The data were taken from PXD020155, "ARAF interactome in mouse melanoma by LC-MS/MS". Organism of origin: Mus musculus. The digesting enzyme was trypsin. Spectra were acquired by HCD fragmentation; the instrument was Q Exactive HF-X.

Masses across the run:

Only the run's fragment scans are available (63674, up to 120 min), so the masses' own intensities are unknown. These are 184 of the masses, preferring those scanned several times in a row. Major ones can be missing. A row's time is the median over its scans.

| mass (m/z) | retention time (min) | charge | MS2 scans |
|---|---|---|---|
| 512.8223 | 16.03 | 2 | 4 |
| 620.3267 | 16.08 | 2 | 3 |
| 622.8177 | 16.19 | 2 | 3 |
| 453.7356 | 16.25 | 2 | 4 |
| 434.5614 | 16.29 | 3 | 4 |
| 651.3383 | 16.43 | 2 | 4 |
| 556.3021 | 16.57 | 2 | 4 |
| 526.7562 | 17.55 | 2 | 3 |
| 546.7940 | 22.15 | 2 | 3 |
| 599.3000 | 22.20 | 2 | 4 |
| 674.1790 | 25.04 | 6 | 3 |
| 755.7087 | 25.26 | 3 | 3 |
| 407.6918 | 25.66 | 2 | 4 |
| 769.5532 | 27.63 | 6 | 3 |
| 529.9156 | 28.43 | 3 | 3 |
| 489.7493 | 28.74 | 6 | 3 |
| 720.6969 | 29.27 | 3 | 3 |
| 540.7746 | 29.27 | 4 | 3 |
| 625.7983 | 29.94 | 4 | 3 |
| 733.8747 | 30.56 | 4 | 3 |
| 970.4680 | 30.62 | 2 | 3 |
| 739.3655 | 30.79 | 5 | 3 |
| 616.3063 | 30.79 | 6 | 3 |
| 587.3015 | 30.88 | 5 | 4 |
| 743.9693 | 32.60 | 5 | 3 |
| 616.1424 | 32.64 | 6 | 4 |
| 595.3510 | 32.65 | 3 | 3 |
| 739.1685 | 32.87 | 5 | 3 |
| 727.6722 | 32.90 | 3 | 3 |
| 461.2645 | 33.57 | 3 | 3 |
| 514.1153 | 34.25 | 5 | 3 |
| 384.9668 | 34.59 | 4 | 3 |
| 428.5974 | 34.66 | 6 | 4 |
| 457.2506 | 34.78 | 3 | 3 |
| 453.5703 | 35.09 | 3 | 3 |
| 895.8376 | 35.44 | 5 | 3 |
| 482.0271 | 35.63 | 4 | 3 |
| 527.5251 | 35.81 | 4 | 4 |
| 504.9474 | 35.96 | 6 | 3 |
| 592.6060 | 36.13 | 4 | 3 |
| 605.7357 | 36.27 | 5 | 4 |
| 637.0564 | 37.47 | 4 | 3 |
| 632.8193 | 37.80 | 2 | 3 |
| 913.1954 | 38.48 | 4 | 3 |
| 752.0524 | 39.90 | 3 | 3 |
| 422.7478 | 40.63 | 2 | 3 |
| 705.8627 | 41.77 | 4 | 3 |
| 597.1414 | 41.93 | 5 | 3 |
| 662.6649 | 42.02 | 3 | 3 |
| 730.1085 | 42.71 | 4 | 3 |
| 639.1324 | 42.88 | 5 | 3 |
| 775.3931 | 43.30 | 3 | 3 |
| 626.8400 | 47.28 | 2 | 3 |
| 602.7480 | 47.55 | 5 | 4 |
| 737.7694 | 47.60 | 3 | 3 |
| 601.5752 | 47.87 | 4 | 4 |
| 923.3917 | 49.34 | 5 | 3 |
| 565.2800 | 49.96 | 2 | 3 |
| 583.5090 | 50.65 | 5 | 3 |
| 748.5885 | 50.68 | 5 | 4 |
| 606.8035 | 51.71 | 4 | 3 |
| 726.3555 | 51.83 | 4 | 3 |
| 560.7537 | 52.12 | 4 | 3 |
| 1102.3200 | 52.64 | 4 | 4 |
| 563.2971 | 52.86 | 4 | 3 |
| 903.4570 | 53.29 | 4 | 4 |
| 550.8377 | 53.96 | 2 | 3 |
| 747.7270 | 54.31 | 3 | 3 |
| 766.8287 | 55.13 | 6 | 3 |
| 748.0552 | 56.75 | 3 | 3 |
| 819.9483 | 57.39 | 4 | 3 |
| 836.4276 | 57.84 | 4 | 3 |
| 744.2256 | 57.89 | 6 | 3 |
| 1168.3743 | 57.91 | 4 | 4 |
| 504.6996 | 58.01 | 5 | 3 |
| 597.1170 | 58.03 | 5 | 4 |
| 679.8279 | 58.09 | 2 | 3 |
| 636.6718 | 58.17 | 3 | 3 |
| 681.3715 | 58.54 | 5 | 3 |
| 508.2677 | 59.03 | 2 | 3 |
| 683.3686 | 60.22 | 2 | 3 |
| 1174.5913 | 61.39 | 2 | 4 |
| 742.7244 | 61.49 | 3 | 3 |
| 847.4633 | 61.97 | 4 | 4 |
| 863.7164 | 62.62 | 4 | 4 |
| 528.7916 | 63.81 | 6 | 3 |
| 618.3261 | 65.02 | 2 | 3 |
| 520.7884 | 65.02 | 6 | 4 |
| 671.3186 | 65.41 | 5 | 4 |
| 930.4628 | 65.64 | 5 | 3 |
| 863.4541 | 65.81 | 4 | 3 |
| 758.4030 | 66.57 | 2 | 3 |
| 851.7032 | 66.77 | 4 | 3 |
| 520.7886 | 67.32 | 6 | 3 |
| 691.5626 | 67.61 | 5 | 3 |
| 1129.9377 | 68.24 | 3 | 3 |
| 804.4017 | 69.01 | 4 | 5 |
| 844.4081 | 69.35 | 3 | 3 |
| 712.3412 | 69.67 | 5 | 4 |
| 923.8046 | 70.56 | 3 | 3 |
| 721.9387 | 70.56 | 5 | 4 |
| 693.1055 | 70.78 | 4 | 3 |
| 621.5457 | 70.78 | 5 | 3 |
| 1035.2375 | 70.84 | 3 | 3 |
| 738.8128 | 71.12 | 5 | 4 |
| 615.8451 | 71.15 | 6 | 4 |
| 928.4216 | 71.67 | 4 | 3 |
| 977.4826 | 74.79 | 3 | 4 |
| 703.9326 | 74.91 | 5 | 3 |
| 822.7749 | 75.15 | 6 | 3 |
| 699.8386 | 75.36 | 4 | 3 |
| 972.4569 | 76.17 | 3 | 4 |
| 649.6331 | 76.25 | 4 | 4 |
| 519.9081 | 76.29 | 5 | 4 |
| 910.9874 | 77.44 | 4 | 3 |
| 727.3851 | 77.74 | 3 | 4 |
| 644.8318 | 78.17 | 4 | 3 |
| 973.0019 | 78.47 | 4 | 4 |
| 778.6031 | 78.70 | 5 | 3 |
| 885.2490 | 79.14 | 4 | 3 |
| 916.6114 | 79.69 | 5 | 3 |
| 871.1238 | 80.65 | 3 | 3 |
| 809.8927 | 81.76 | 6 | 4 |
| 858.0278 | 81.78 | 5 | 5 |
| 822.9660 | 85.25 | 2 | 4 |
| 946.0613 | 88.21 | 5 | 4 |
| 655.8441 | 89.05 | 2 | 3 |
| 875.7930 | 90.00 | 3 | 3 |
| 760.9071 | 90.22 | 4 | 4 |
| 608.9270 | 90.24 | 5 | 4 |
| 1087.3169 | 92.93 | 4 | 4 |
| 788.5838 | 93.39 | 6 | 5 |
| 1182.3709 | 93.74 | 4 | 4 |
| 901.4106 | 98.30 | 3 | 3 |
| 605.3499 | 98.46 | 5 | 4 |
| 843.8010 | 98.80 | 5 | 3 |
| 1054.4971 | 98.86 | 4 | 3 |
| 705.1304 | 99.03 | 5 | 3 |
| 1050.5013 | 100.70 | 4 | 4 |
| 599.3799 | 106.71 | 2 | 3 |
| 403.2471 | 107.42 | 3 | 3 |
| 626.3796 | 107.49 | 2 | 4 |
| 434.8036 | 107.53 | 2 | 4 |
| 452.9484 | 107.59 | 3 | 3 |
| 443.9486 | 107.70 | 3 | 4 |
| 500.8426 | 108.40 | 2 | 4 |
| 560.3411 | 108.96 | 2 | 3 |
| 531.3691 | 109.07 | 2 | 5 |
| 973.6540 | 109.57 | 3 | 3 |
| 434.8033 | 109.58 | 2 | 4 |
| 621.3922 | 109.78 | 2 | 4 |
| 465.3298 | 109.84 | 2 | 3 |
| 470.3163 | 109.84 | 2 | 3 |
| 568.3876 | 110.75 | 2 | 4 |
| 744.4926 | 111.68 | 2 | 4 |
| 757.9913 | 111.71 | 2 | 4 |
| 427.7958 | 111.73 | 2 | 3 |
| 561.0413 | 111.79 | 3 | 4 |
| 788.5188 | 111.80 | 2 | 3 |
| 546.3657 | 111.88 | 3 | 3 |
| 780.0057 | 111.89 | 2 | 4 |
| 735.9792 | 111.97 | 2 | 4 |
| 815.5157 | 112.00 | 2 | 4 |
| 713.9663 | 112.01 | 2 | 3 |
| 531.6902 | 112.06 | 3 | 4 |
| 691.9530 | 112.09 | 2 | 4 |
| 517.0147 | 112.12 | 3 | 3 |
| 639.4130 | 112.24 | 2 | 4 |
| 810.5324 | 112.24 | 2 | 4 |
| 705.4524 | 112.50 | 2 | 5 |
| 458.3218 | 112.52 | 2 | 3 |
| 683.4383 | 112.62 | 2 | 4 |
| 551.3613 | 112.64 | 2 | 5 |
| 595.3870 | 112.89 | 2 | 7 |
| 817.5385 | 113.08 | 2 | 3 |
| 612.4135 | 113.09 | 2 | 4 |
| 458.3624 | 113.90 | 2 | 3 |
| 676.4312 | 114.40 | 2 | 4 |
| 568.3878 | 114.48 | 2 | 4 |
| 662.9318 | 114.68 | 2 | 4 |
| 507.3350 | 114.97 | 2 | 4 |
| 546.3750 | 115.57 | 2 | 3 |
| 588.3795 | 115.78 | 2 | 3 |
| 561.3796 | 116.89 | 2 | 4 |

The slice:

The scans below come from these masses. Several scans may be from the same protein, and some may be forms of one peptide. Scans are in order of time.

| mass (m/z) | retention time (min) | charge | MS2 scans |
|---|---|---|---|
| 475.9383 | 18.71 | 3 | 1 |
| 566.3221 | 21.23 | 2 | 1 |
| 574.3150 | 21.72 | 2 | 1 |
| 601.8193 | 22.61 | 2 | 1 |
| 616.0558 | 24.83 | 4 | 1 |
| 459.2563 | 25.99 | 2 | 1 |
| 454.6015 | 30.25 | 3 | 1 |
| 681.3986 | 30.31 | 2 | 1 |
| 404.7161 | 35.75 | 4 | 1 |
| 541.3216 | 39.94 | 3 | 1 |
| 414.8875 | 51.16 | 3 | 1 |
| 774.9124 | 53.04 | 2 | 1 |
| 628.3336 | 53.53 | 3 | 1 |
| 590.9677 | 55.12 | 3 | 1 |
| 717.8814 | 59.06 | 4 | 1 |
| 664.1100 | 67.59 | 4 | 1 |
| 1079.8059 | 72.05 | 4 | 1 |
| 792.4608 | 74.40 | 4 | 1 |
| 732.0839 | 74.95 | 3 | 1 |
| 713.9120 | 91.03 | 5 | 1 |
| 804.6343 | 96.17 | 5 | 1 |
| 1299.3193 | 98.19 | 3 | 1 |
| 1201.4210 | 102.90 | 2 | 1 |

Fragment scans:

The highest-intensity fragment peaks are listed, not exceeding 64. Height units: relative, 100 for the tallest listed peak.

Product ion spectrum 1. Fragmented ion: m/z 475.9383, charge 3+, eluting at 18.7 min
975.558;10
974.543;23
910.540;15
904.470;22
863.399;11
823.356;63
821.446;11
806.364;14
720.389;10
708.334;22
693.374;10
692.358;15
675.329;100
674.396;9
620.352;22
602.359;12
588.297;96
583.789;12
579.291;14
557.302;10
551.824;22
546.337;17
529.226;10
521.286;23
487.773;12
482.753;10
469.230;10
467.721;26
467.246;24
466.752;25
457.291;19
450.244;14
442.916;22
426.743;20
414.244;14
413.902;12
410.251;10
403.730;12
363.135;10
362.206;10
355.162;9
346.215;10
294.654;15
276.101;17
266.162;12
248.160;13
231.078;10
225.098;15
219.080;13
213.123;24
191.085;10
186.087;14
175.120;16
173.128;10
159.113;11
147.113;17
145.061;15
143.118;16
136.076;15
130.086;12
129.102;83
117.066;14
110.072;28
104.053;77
Matched peaks: y1 +K 147.11, y4 +M(ox)AR 521.29, y5 +V 620.35, y9 974.54, y9 2+ 487.77, y10 2+ +K 551.82, y11 3+ +H 413.90, y12 3+ +S 442.92, b7 693.37, b8 2+ +L 403.73, y1-H2O 129.10, y1-NH3 130.09, y4-CH4SO 457.29, a2 159.11, int SHKP 450.24, imm M 104.05, imm H 110.07
Putative peptide: VSHKPSGLVM(ox)ARK
Estimated probability: 0.99

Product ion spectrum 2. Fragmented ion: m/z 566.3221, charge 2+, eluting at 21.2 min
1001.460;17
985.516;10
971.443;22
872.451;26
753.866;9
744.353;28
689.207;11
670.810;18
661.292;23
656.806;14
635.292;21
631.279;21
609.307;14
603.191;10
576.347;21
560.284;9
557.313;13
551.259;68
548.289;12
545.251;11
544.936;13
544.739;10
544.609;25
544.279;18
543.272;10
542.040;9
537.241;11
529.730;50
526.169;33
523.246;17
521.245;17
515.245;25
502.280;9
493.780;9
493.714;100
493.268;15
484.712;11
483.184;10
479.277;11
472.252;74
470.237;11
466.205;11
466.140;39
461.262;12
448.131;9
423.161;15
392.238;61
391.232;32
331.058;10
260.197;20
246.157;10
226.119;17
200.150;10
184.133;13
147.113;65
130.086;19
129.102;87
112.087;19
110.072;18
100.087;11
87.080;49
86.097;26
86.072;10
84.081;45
Matched peaks: y1 +K 147.11, y2 +I 260.20, b6 744.35, b7 +K 872.45, b8 +I 985.52, b8 2+ 493.27, y1-H2O 129.10, y1-NH3 130.09, prec-H2O 2+ 557.31, imm K-NH3 84.08, imm L/I 86.10, imm R-NH3 112.09
Putative peptide: TERELDKIK
Estimated probability: 0.25

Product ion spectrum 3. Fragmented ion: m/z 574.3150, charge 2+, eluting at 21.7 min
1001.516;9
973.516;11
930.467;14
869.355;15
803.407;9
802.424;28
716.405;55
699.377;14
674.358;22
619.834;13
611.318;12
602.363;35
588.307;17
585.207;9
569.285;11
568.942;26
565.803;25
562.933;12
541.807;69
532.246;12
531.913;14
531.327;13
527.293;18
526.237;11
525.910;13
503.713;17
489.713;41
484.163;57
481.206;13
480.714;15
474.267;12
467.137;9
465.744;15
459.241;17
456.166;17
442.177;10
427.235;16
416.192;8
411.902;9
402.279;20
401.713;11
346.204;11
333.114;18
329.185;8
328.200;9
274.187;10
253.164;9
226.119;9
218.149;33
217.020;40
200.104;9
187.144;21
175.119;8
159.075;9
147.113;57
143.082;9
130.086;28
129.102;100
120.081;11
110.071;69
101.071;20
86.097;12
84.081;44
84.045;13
Matched peaks: y1 +K 147.11, y2 +A 218.15, y3 +Q 346.20, y4 +Q 474.27, b4 527.29, b5 +F 674.36, b6 +Q 802.42, b6 2+ 401.71, b7 +Q 930.47, b7 2+ 465.74, b8 +A 1001.52, y1-H2O 129.10, y1-NH3 130.09, y3-NH3 329.19, b2-NH3 253.16, a8 973.52, prec-NH3 2+ 565.80, imm E-H2O 84.05, imm K-NH3 84.08, imm L/I 86.10, imm Q 101.07, imm F 120.08
Putative peptide: LRQEFQQAK
Estimated probability: 0.99

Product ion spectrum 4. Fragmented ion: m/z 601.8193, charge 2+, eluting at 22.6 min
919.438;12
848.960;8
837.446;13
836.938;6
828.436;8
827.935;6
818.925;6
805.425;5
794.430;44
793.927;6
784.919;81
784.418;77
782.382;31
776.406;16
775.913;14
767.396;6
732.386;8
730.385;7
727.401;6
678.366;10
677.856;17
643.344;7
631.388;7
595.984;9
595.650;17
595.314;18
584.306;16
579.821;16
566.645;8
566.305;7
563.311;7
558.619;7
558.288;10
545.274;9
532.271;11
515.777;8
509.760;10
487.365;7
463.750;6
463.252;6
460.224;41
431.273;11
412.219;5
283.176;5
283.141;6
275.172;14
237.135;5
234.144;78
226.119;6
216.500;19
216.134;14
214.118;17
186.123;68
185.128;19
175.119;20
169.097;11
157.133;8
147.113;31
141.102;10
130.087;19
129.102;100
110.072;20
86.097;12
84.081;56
Matched peaks: y1 +K 147.11, y3 +GA 275.17, y4 +R 431.27, y6 +TV 631.39, y7 +C(triox) 782.38, y8 +H 919.44, y8 2+ 460.22, y9 2+ +V 509.76, y10 2+ +A 545.27, b2 +IA 185.13, y1-H2O 129.10, y1-NH3 130.09, a2 157.13, imm K-NH3 84.08, imm L/I 86.10, imm H 110.07
Putative peptide: IAVHC(triox)TVRGAK
Estimated probability: 0.90

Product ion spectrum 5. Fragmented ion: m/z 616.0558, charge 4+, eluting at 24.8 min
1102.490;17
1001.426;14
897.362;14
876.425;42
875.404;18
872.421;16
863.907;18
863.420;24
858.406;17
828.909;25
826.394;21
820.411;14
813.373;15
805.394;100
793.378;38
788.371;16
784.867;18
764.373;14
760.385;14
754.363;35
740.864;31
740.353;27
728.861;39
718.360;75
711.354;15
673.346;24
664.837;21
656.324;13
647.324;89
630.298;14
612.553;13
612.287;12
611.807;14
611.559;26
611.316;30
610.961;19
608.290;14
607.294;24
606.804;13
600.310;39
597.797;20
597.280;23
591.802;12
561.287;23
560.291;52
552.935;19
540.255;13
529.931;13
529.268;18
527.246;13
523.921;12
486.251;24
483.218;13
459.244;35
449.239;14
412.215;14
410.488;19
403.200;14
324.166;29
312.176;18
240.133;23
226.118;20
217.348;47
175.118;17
Matched peaks: y1 +R 175.12, y6 718.36, y7 +S 805.39, y7 2+ 403.20, y8 +A 876.43, y16 2+ 875.40, b14 2+ 793.38, b14 3+ 529.27, b15 2+ +A 828.91, b15 3+ 552.94, b16 2+ +S 872.42, y7-NH3 788.37, y8-H2O 858.41, b14-NH3 2+ 784.87, b16-H2O 2+ 863.42, b16-NH3 2+ 863.91, prec-H2O 4+ 611.56, prec-NH3 4+ 611.81
Putative peptide: VPDLTWGPHHRSAMASLDSEVR
Estimated probability: 0.55

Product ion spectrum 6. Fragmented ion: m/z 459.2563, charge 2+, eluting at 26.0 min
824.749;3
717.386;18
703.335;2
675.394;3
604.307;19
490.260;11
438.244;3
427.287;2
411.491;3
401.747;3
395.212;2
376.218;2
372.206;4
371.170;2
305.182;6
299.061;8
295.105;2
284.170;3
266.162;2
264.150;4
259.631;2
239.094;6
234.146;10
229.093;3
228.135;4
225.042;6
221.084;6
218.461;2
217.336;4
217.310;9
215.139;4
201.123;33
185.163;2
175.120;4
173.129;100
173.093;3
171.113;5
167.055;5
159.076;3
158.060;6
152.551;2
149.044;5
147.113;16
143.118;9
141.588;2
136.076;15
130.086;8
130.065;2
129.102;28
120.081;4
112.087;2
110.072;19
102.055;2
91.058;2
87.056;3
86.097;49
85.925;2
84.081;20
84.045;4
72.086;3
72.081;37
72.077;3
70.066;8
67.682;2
Matched peaks: y1 +K 147.11, y2 +S 234.15, y3 +A 305.18, y4 +A 376.22, y6 +GG 490.26, y7 +N 604.31, y8 +I 717.39, b2 +SI 201.12, y1-H2O 129.10, y1-NH3 130.09, a2 173.13, int AS 159.08, int IN 228.14, int NGG 229.09, imm K-NH3 84.08, imm L/I 86.10, imm N 87.06
Putative peptide: SIINGGAASK
Estimated probability: 0.99

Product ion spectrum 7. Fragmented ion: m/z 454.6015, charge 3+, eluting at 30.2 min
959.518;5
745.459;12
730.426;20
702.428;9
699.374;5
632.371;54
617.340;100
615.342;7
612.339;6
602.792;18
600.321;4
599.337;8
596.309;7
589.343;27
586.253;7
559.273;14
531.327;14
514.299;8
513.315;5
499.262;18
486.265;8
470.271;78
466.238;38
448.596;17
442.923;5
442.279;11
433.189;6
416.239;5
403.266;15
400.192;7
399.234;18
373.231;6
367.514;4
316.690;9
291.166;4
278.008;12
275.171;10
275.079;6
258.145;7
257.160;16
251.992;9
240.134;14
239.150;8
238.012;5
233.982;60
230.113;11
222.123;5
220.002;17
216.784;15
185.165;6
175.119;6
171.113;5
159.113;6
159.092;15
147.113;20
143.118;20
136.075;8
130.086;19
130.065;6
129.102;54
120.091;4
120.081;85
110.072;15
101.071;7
Matched peaks: y1 +K 147.11, y2 +Q 275.17, y3 +K 403.27, y4 +Q 531.33, y5 +T 632.37, y5 2+ 316.69, y6 +L 745.46, y6 2+ 373.23, b3 +RLE 399.23, b4 +A 470.27, b5 +F 617.34, b6 +L 730.43, b7 2+ +T 416.24, y1-H2O 129.10, y1-NH3 130.09, y2-H2O 257.16, y2-NH3 258.15, y4-H2O 513.32, y4-NH3 514.30, y5-NH3 615.34, a4 442.28, a5 589.34, a6 702.43, prec-H2O 3+ 448.60, int TQ 230.11, int TQKQ 486.27, imm Q 101.07, imm F 120.08
Putative peptide: RLEAFLTQKQK
Estimated probability: 0.99

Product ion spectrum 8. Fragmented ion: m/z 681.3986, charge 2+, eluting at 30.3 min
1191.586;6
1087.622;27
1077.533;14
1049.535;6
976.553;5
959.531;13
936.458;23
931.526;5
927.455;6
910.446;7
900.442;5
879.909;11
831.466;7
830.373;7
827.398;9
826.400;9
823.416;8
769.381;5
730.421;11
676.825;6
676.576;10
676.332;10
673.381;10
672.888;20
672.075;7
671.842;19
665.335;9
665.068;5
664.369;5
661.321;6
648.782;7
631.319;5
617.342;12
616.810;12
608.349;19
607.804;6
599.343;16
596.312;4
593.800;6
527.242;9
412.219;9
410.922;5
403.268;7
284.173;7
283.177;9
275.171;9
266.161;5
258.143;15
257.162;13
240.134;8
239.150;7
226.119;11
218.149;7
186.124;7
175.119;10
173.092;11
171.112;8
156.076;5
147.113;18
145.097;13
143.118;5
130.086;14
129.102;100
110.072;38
Same neutral mass as scan 7, in a different charge state and at about the same time. The peaks in common include scan 7's b5, b6, y1, y2 and y3.
Matched peaks: y1 +K 147.11, y2 +Q 275.17, y3 +K 403.27, b5 617.34, b6 +L 730.42, b7 +T 831.47, b8 +Q 959.53, b9 +K 1087.62, b10 2+ +Q 608.35, y1-H2O 129.10, y1-NH3 130.09, y2-H2O 257.16, y2-NH3 258.14, b10-H2O 2+ 599.34, prec-NH3 2+ 672.89
Putative peptide: RLEAFLTQKQK
Estimated probability: 0.99

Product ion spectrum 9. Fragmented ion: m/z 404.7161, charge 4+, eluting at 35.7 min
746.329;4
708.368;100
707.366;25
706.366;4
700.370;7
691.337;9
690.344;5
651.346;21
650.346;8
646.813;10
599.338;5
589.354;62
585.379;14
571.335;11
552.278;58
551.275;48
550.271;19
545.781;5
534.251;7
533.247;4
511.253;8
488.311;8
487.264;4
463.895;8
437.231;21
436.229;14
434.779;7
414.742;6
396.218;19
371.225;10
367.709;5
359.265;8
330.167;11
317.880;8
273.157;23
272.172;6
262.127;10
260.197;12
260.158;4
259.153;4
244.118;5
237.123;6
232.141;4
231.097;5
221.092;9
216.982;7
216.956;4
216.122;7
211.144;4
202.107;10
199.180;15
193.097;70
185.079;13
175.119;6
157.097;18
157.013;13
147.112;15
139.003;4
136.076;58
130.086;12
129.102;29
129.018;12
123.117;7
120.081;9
Matched peaks: y1 +K 147.11, y5 571.34, y6 +E 700.37, y7 2+ +K 414.74, y9 2+ +FD 545.78, y11 2+ +SD 646.81, y12 3+ +P 463.90, y1-H2O 129.10, y1-NH3 130.09, a2 199.18, imm F 120.08
Putative peptide: LLPSDFDKEGNRPK
Estimated probability: 0.90

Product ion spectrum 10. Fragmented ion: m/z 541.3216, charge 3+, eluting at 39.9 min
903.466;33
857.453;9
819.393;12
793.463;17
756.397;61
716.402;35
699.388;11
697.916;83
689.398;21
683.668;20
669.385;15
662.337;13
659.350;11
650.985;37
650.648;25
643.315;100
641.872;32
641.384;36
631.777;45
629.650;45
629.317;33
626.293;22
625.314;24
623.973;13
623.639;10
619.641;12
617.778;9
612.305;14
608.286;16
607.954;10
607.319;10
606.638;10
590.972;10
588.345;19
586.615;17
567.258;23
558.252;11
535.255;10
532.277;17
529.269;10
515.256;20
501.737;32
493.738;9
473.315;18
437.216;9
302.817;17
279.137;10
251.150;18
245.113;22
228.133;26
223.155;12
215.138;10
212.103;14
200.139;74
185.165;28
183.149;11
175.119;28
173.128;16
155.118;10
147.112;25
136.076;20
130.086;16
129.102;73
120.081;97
Matched peaks: y1 +K 147.11, y4 +GRL 473.32, y5 +D 588.35, y6 +Q 716.40, y13 2+ 697.92, b2 +NI 228.13, b8 793.46, y1-H2O 129.10, y1-NH3 130.09, y13-NH3 2+ 689.40, a2 200.14
Putative peptide: NILPRGAAIQDGRLK
Estimated probability: 0.99
Probably co-isolated: RKPM(ox)SQEEMEFIQRGGPE, 4+, precursor 542.01. Ions: y2 245.11, y5 515.26, y6 643.32, y7 756.40, y8 903.47

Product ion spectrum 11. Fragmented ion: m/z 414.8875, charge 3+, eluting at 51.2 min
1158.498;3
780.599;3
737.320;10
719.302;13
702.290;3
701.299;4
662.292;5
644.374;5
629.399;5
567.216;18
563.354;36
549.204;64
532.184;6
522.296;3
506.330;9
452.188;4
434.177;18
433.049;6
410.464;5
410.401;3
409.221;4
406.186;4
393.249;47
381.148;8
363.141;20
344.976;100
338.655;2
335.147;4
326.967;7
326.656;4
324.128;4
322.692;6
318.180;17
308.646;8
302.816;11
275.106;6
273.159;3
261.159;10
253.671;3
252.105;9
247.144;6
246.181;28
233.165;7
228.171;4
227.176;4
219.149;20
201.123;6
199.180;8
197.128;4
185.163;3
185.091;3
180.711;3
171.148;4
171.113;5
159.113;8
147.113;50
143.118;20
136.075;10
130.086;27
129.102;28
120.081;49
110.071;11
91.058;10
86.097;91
Matched peaks: y1 +K 147.11, y2 +V 246.18, y3 +F 393.25, y3 2+ 197.13, y4 +I 506.33, y4 2+ 253.67, y5 +G 563.35, b3 +ENH 381.15, b4 +A 452.19, b5 +D 567.22, b7 +LG 737.32, y1-H2O 129.10, y1-NH3 130.09, y2-H2O 228.17, b3-H2O 363.14, b4-H2O 434.18, b5-H2O 549.20, b5-H2O 2+ 275.11, b6-H2O 662.29, b7-H2O 719.30, int LG-CO 143.12, int LG 171.11, int FV-CO 219.15, int IF-CO 233.17, int FV 247.14, int IF 261.16, int GIF 318.18, int HAD 324.13, imm L/I 86.10, imm H 110.07, imm F 120.08
Putative peptide: ENHADLGIFVK
Estimated probability: 0.99

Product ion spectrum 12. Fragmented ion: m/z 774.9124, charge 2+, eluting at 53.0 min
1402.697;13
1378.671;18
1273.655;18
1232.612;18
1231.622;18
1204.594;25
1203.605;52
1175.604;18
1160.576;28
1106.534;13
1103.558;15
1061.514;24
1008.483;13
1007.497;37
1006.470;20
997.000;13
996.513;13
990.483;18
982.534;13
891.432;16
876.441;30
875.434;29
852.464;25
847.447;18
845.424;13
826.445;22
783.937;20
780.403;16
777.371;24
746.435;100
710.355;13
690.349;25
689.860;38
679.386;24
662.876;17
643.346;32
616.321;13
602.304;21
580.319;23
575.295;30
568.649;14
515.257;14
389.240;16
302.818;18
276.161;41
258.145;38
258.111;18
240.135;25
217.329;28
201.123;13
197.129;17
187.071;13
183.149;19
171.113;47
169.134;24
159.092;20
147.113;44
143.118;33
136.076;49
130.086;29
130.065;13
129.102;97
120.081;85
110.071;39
Matched peaks: y1 +K 147.11, y2 +E 276.16, y3 +I 389.24, y11 1231.62, y11 2+ 616.32, y12 2+ +F 689.86, b2 +AV 171.11, b10 1061.51, b11 +V 1160.58, b12 +I 1273.66, b13 +E 1402.70, y1-H2O 129.10, y1-NH3 130.09, y2-H2O 258.15, a2 143.12, imm F 120.08, imm W 159.09
Putative peptide: AVFGGWTRGEVIEK
Estimated probability: 0.90

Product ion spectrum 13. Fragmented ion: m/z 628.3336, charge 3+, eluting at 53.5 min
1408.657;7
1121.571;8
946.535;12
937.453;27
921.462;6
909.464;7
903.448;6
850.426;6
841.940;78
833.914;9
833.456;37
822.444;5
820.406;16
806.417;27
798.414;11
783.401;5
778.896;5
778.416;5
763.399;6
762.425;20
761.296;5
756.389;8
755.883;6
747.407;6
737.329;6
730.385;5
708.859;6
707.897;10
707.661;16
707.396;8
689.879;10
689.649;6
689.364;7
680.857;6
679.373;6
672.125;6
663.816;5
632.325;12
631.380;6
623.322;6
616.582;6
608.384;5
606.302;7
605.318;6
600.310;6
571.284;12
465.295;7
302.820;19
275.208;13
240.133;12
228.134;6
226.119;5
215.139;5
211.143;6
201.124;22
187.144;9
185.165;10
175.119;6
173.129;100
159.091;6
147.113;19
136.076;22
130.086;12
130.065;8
Matched peaks: y1 +K 147.11, y2 +K 275.21, y5 +NIE 631.38, y6 +M 762.43, y7 +A 833.46, y8 +L 946.54, y13 2+ 798.41, y14 2+ +S 841.94, b2 +SL 201.12, b7 806.42, b8 +M 937.45, b10 +LA 1121.57, y1-NH3 130.09, a2 173.13, a7 778.42, a8 909.46, int NI 228.13
Putative peptide: SLSFRSQMLAMNIEKK
Estimated probability: 0.99

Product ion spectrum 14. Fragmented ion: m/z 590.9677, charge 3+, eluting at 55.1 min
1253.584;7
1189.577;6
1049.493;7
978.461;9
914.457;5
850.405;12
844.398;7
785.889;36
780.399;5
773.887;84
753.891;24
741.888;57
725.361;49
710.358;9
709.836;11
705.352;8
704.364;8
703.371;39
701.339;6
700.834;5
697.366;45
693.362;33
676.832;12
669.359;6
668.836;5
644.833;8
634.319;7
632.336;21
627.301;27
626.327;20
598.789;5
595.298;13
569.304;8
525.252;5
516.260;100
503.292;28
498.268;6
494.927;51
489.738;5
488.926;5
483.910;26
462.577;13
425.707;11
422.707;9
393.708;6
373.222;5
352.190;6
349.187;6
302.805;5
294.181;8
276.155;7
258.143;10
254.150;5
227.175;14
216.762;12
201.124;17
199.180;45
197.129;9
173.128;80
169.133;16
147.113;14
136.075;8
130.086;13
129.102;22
Relative to scan 13, this peptide measures about 112.10 Da lighter. The peaks in common include that scan's b2 and y1. Shifted by that mass, divided by the ion's charge: that scan's y14 2+ to 785.89 (y13 2+ here).
Matched peaks: y1 +K 147.11, y2 +E 276.16, y4 +NI 503.29, y5 +M 634.32, y6 +A 705.35, y11 2+ 668.84, y13 2+ +SF 785.89, b2 +SL 201.12, y1-H2O 129.10, y1-NH3 130.09, y2-H2O 258.14, y13-CH4SO 2+ 753.89, b9-NH3 1049.49, b9-NH3 2+ 525.25, a2 173.13
Putative peptide: SLSFRSQM(ox)LAMNIEK
Estimated probability: 0.98

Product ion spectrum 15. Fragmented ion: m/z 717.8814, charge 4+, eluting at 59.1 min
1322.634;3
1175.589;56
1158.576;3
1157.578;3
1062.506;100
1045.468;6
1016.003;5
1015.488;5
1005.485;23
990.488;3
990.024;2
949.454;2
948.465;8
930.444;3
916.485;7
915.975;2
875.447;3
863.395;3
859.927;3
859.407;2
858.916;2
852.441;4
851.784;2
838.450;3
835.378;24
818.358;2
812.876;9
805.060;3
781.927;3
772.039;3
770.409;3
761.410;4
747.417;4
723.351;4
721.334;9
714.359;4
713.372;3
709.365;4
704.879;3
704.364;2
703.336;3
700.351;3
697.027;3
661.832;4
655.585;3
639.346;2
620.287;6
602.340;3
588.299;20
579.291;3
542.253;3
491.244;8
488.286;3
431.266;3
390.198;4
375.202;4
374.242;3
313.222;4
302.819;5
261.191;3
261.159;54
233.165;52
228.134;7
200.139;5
Matched peaks: y15 2+ 838.45, b13 2+ 709.37, b16 2+ +PSD 858.92, b19 2+ +LEA 1015.49, b21 2+ +HF 1157.58, b21 3+ 772.04, b22 3+ +V 805.06, y14-NH3 2+ 761.41, b6-NH3 639.35, b13-H2O 2+ 700.35, prec-H2O 4+ 713.37
Putative peptide: AVESLRAISHEHSPSDLEAHFVPLVK
Estimated probability: 0.60
Probably co-isolated: LFIGGLNTETNEK, 2+, precursor 718.37. Ions: b2 261.16, b3 374.24, y3 390.20, b4 431.27, b5 488.29, y4 491.24, y5 620.29, y6 721.33, y7 835.38, y8 948.47, y9 1005.49, y10 1062.51, y11 1175.59

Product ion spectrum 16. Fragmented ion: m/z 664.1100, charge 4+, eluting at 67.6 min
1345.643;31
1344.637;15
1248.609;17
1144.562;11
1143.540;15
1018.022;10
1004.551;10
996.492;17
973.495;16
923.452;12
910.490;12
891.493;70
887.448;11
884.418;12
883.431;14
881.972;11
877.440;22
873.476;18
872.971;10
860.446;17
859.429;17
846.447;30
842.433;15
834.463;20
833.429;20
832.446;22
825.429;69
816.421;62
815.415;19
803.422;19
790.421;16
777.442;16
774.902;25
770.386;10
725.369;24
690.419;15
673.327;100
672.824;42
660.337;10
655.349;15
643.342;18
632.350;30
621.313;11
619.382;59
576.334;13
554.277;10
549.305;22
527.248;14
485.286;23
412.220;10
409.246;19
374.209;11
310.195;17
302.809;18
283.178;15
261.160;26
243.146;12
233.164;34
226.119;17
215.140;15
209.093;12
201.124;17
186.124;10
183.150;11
Matched peaks: y3 +YVK 409.25, y5 +PI 619.38, y5 2+ 310.20, y6 +A 690.42, y7 +S 777.44, y8 +G 834.46, y9 +G 891.49, y16 2+ 832.45, b2 +KG 186.12, b7 643.34, b8 +F 790.42, b9 +S 877.44, b14 2+ 725.37, b15 2+ +V 774.90, b16 2+ +T 825.43, b17 2+ +I 881.97, b18 2+ +G 910.49, b20 3+ +GS 655.35, b21 2+ +A 1018.02, b24 3+ +PIY 803.42, y9-H2O 873.48, b9-H2O 859.43, b10-NH3 973.50, b16-H2O 2+ 816.42, b17-H2O 2+ 872.97, int SI 201.12, int IT 215.14, int PIY 374.21
Putative peptide: KGTEGLGFSITSRDVTIGGSAPIYVK
Estimated probability: 0.99

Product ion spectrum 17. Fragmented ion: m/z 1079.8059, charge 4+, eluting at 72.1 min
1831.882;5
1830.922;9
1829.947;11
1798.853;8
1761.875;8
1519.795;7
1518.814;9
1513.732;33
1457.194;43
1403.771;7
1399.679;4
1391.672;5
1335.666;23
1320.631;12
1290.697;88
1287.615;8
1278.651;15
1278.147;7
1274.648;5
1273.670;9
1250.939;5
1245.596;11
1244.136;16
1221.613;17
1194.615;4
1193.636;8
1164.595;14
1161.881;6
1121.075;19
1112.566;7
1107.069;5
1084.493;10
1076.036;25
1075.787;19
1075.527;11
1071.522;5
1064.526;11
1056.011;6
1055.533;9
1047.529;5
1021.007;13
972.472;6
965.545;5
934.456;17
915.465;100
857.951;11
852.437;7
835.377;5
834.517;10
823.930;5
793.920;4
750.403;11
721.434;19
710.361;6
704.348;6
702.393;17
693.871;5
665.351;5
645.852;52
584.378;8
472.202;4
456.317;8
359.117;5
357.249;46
Matched peaks: y3 +PIK 357.25, y4 +V 456.32, y5 +Q 584.38, y6 +H 721.43, y7 +I 834.52, y8 +M 965.55, y10 +NN 1193.64, y11 +P 1290.70, y11 2+ 645.85, y12 +L 1403.77, y12 2+ 702.39, y13 +D 1518.81, y14 2+ +Q 823.93, y15 +D 1761.88, y22 2+ 1244.14, b12 2+ 665.35, b13 2+ +G 693.87, b14 2+ +L 750.40, b15 2+ +S 793.92, b16 2+ +Q 857.95, b17 +D 1829.95, b17 2+ 915.47, b19 2+ +PN 1021.01, b20 2+ +S 1064.53, b21 2+ +L 1121.08, b22 2+ +S 1164.60, b23 2+ +N 1221.61, b24 2+ +L 1278.15, b24 3+ 852.44, b25 2+ +D 1335.67, b26 2+ +Q 1399.68, b27 2+ +D 1457.19, b28 2+ +L 1513.73, b35 3+ 1287.62, b36 3+ +V 1320.63, y11-NH3 1273.67, b20-H2O 2+ 1055.53, b20-NH3 2+ 1056.01, b21-NH3 2+ 1112.57, prec-NH3 4+ 1075.53, int DQD 359.12, int LDQD 472.20, prec-NH3 4+ M+1 1075.79, prec-NH3 4+ M+2 1076.04, b24 2+ M+1 1278.65
Putative peptide: IAAGDRLRGQYQGLSQDPNSLSNLDQDLPNNMIHQVPIK
Estimated probability: 0.99

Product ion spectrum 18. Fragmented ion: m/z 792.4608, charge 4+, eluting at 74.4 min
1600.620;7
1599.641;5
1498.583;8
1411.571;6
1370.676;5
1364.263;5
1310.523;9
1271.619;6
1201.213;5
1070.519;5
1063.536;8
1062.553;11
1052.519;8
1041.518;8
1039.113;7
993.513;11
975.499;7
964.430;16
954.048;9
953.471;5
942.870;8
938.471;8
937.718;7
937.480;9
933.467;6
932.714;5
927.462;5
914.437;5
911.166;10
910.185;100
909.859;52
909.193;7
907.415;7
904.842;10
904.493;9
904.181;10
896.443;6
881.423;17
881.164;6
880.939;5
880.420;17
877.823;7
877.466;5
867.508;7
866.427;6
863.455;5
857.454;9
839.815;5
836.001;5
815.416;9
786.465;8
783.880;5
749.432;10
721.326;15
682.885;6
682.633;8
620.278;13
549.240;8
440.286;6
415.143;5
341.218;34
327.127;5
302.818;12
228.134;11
Matched peaks: y15 2+ 786.47, y16 2+ +V 836.00, y18 2+ +HV 954.05, y20 2+ +GI 1039.11, y24 2+ 1201.21, y27 2+ +PND 1364.26, y27 3+ 909.86, y28 3+ +V 942.87, b3 +LVQ 341.22, b4 +V 440.29, y27 3+ M+1 910.19
Putative peptide: LVQVPNDGGPLGIHVVPFSARGGRTLGLLVK
Estimated probability: 0.60

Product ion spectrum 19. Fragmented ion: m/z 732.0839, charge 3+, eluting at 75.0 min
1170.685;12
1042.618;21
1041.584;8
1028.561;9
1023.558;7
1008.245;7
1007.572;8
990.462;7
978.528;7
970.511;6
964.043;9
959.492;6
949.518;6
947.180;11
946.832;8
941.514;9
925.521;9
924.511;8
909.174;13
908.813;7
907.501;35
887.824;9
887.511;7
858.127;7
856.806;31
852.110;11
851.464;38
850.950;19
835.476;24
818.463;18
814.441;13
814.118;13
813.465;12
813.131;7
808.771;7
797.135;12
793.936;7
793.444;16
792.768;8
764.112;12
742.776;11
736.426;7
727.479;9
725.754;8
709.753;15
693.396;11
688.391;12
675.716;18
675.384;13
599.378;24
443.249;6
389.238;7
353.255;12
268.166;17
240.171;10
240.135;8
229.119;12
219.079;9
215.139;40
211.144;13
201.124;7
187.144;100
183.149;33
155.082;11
Matched peaks: y3 +LEK 389.24, y5 +PI 599.38, y6 +K 727.48, y9 +SEV 1042.62, y10 +Q 1170.69, y13 2+ +STL 736.43, y14 2+ +N 793.44, y15 2+ +D 850.95, y16 2+ +L 907.50, y17 2+ +I 964.04, y18 3+ +P 675.38, b3 +IGP 268.17, a3 240.17, y18 3+ M+1 675.72
Putative peptide: IGPILDNSTLQSEVKPILEK
Estimated probability: 0.99

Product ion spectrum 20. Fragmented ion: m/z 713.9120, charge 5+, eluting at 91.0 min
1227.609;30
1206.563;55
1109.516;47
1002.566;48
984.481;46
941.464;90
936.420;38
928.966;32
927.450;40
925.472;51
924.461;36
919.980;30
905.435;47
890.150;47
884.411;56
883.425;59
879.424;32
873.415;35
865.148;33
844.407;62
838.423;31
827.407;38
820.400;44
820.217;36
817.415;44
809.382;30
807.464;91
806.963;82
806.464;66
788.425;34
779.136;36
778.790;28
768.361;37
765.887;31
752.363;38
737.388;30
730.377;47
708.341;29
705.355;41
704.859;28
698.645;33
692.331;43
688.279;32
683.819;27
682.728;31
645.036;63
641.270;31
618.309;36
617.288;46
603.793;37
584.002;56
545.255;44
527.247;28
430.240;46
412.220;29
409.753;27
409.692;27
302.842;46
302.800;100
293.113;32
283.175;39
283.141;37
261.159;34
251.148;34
Matched peaks: nothing assigned
Putative peptide: no confident match

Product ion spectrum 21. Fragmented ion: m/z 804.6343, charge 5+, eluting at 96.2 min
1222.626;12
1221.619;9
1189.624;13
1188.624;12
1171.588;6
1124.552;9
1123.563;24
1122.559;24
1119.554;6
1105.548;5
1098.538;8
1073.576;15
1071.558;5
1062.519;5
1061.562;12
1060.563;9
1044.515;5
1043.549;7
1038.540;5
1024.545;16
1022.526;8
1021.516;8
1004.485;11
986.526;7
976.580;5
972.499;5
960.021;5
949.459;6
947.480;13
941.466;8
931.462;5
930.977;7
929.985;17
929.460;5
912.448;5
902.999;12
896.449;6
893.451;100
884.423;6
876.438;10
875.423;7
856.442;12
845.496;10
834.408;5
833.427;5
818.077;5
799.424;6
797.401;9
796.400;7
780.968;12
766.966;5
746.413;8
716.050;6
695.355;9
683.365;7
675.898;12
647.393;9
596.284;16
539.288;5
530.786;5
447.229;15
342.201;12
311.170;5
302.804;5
Matched peaks: y13 2+ 799.42, y14 2+ +N 856.44, y15 2+ +F 929.99, y16 2+ +L 986.53, b12 2+ 647.39, b13 2+ +G 675.90, b15 2+ +PL 780.97, b16 2+ +E 845.50, b17 2+ +D 903.00, b18 2+ +N 960.02, b19 2+ +E 1024.55, b19 3+ 683.37
Putative peptide: GQRVVISNGRIIGPLEDNELFNQDDFHLLENIILK
Estimated probability: 0.90

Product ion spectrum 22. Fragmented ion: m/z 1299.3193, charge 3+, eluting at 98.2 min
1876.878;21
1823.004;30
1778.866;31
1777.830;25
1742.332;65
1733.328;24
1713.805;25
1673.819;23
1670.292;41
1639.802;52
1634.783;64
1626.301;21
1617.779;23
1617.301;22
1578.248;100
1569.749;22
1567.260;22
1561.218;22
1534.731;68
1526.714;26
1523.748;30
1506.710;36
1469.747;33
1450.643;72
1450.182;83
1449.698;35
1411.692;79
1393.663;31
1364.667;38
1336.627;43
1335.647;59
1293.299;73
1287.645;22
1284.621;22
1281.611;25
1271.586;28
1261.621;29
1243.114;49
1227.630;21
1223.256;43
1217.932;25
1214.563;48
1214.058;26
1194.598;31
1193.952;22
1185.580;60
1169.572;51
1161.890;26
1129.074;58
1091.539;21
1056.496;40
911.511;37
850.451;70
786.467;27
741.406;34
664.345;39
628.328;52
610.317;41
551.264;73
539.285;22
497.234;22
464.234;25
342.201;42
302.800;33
Matched peaks: y4 464.23, y5 +S 551.26, y6 +I 664.35, y8 +SV 850.45, y11 +GFD 1169.57, y13 +LE 1411.69, y14 +D 1526.71, y15 +I 1639.80, y19 2+ 1056.50, y22 2+ +LSD 1214.06, y23 2+ +D 1271.59, y24 2+ +K 1335.65, y26 2+ +LD 1449.70, y28 2+ +GI 1534.73, y29 2+ +S 1578.25, y30 2+ +L 1634.78, y31 2+ +A 1670.29, y32 2+ +S 1713.81, y33 2+ +G 1742.33, y34 2+ +A 1777.83, y34 3+ 1185.58, y36 3+ +DL 1261.62, b3 +IDL 342.20, b7 628.33, b8 +L 741.41, b22 2+ 1129.07, b24 2+ +ID 1243.11, b29 2+ 1523.75, b30 2+ +S 1567.26, y13-H2O 1393.66, y29-NH3 2+ 1569.75, y30-NH3 2+ 1626.30, y33-H2O 2+ 1733.33, b6-H2O 539.29, b7-H2O 610.32, prec-H2O 3+ 1293.30, y22 2+ M+1 1214.56
Putative peptide: IDLAGSALSGILDKDLSDRSNDIDLEGFDSVISSTEK
Estimated probability: 0.99

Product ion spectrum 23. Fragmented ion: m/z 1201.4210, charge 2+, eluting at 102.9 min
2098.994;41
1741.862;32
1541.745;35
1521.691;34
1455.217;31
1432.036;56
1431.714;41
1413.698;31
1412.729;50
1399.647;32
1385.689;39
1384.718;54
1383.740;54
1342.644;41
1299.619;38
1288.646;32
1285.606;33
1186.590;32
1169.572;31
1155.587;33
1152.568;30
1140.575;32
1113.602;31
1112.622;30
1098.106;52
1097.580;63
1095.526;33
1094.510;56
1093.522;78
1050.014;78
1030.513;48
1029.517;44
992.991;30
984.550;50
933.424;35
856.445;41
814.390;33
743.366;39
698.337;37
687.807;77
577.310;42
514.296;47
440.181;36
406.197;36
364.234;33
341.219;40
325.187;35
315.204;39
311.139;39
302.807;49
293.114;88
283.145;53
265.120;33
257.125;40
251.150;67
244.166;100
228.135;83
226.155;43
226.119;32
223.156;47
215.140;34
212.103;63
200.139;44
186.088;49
Matched peaks: nothing assigned
Putative peptide: unknown

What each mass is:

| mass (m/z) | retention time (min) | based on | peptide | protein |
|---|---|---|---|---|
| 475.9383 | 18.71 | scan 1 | VSHKPSGLVM(ox)ARK | Map2k1 |
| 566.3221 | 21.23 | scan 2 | TERELDKIK (only a guess) | Nxf1, if the peptide is right |
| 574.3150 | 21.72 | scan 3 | LRQEFQQAK | Pard3 |
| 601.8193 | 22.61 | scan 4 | IAVHC(triox)TVRGAK | Rpl11 |
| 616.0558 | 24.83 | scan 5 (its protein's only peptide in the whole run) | VPDLTWGPHHRSAMASLDSEVR (uncertain) | Mcoln2, if the peptide is right (rests on one peptide) |
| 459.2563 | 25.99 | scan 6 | SIINGGAASK | Pard3 |
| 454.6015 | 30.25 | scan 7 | RLEAFLTQKQK | Map2k1 |
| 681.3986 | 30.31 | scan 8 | RLEAFLTQKQK | Map2k1 |
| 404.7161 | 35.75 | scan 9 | LLPSDFDKEGNRPK | Sh3kbp1 |
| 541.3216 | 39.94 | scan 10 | NILPRGAAIQDGRLK | Pard3 |
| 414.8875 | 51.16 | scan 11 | ENHADLGIFVK | Pard3 |
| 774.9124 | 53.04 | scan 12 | AVFGGWTRGEVIEK | Pnpla6 (or a close relative) |
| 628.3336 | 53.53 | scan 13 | SLSFRSQMLAMNIEKK | Eif3e |
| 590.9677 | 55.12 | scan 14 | SLSFRSQM(ox)LAMNIEK | Eif3e |
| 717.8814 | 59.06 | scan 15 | AVESLRAISHEHSPSDLEAHFVPLVK (uncertain) | Ppp2r1a, if the peptide is right |
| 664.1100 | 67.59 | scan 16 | KGTEGLGFSITSRDVTIGGSAPIYVK | Pard3 |
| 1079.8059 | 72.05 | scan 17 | IAAGDRLRGQYQGLSQDPNSLSNLDQDLPNNMIHQVPIK | Uggt1 |
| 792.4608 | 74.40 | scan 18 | LVQVPNDGGPLGIHVVPFSARGGRTLGLLVK (uncertain) | Pard3, if the peptide is right |
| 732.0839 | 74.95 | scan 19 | IGPILDNSTLQSEVKPILEK | Ppp2r1a |
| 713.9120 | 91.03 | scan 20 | no label | - |
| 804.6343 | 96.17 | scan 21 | GQRVVISNGRIIGPLEDNELFNQDDFHLLENIILK | Uggt1 |
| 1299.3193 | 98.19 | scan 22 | IDLAGSALSGILDKDLSDRSNDIDLEGFDSVISSTEK | Sh3kbp1 |
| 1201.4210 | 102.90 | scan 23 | no label | - |

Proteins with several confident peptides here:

- Scans 1, 7 and 8: 2 peptides of Dual specificity mitogen-activated protein kinase kinase 1 (Map2k1, P31938). These scans cover residues 49-59 and 85-97 of its 393 residues.
- Scans 3, 6, 10, 11 and 16: 5 peptides of Partitioning defective 3 homolog (Pard3, Q99NH2). These scans cover residues 466-506, 612-632 and 1151-1159 of its 1333 residues. Scan 18 may belong here too.
- Scans 9 and 22: 2 peptides of SH3 domain-containing kinase-binding protein 1 (Sh3kbp1, Q8R550). These scans cover residues 369-382 and 483-519 of its 709 residues.
- Scans 13 and 14: 2 peptides of Eukaryotic translation initiation factor 3 subunit E (Eif3e, P60229). These scans cover residues 410-425 of its 445 residues.
- Scans 17 and 21: 2 peptides of UDP-glucose:glycoprotein glucosyltransferase 1 (Uggt1, Q6P5E4). These scans cover residues 889-923 and 1428-1466 of its 1551 residues.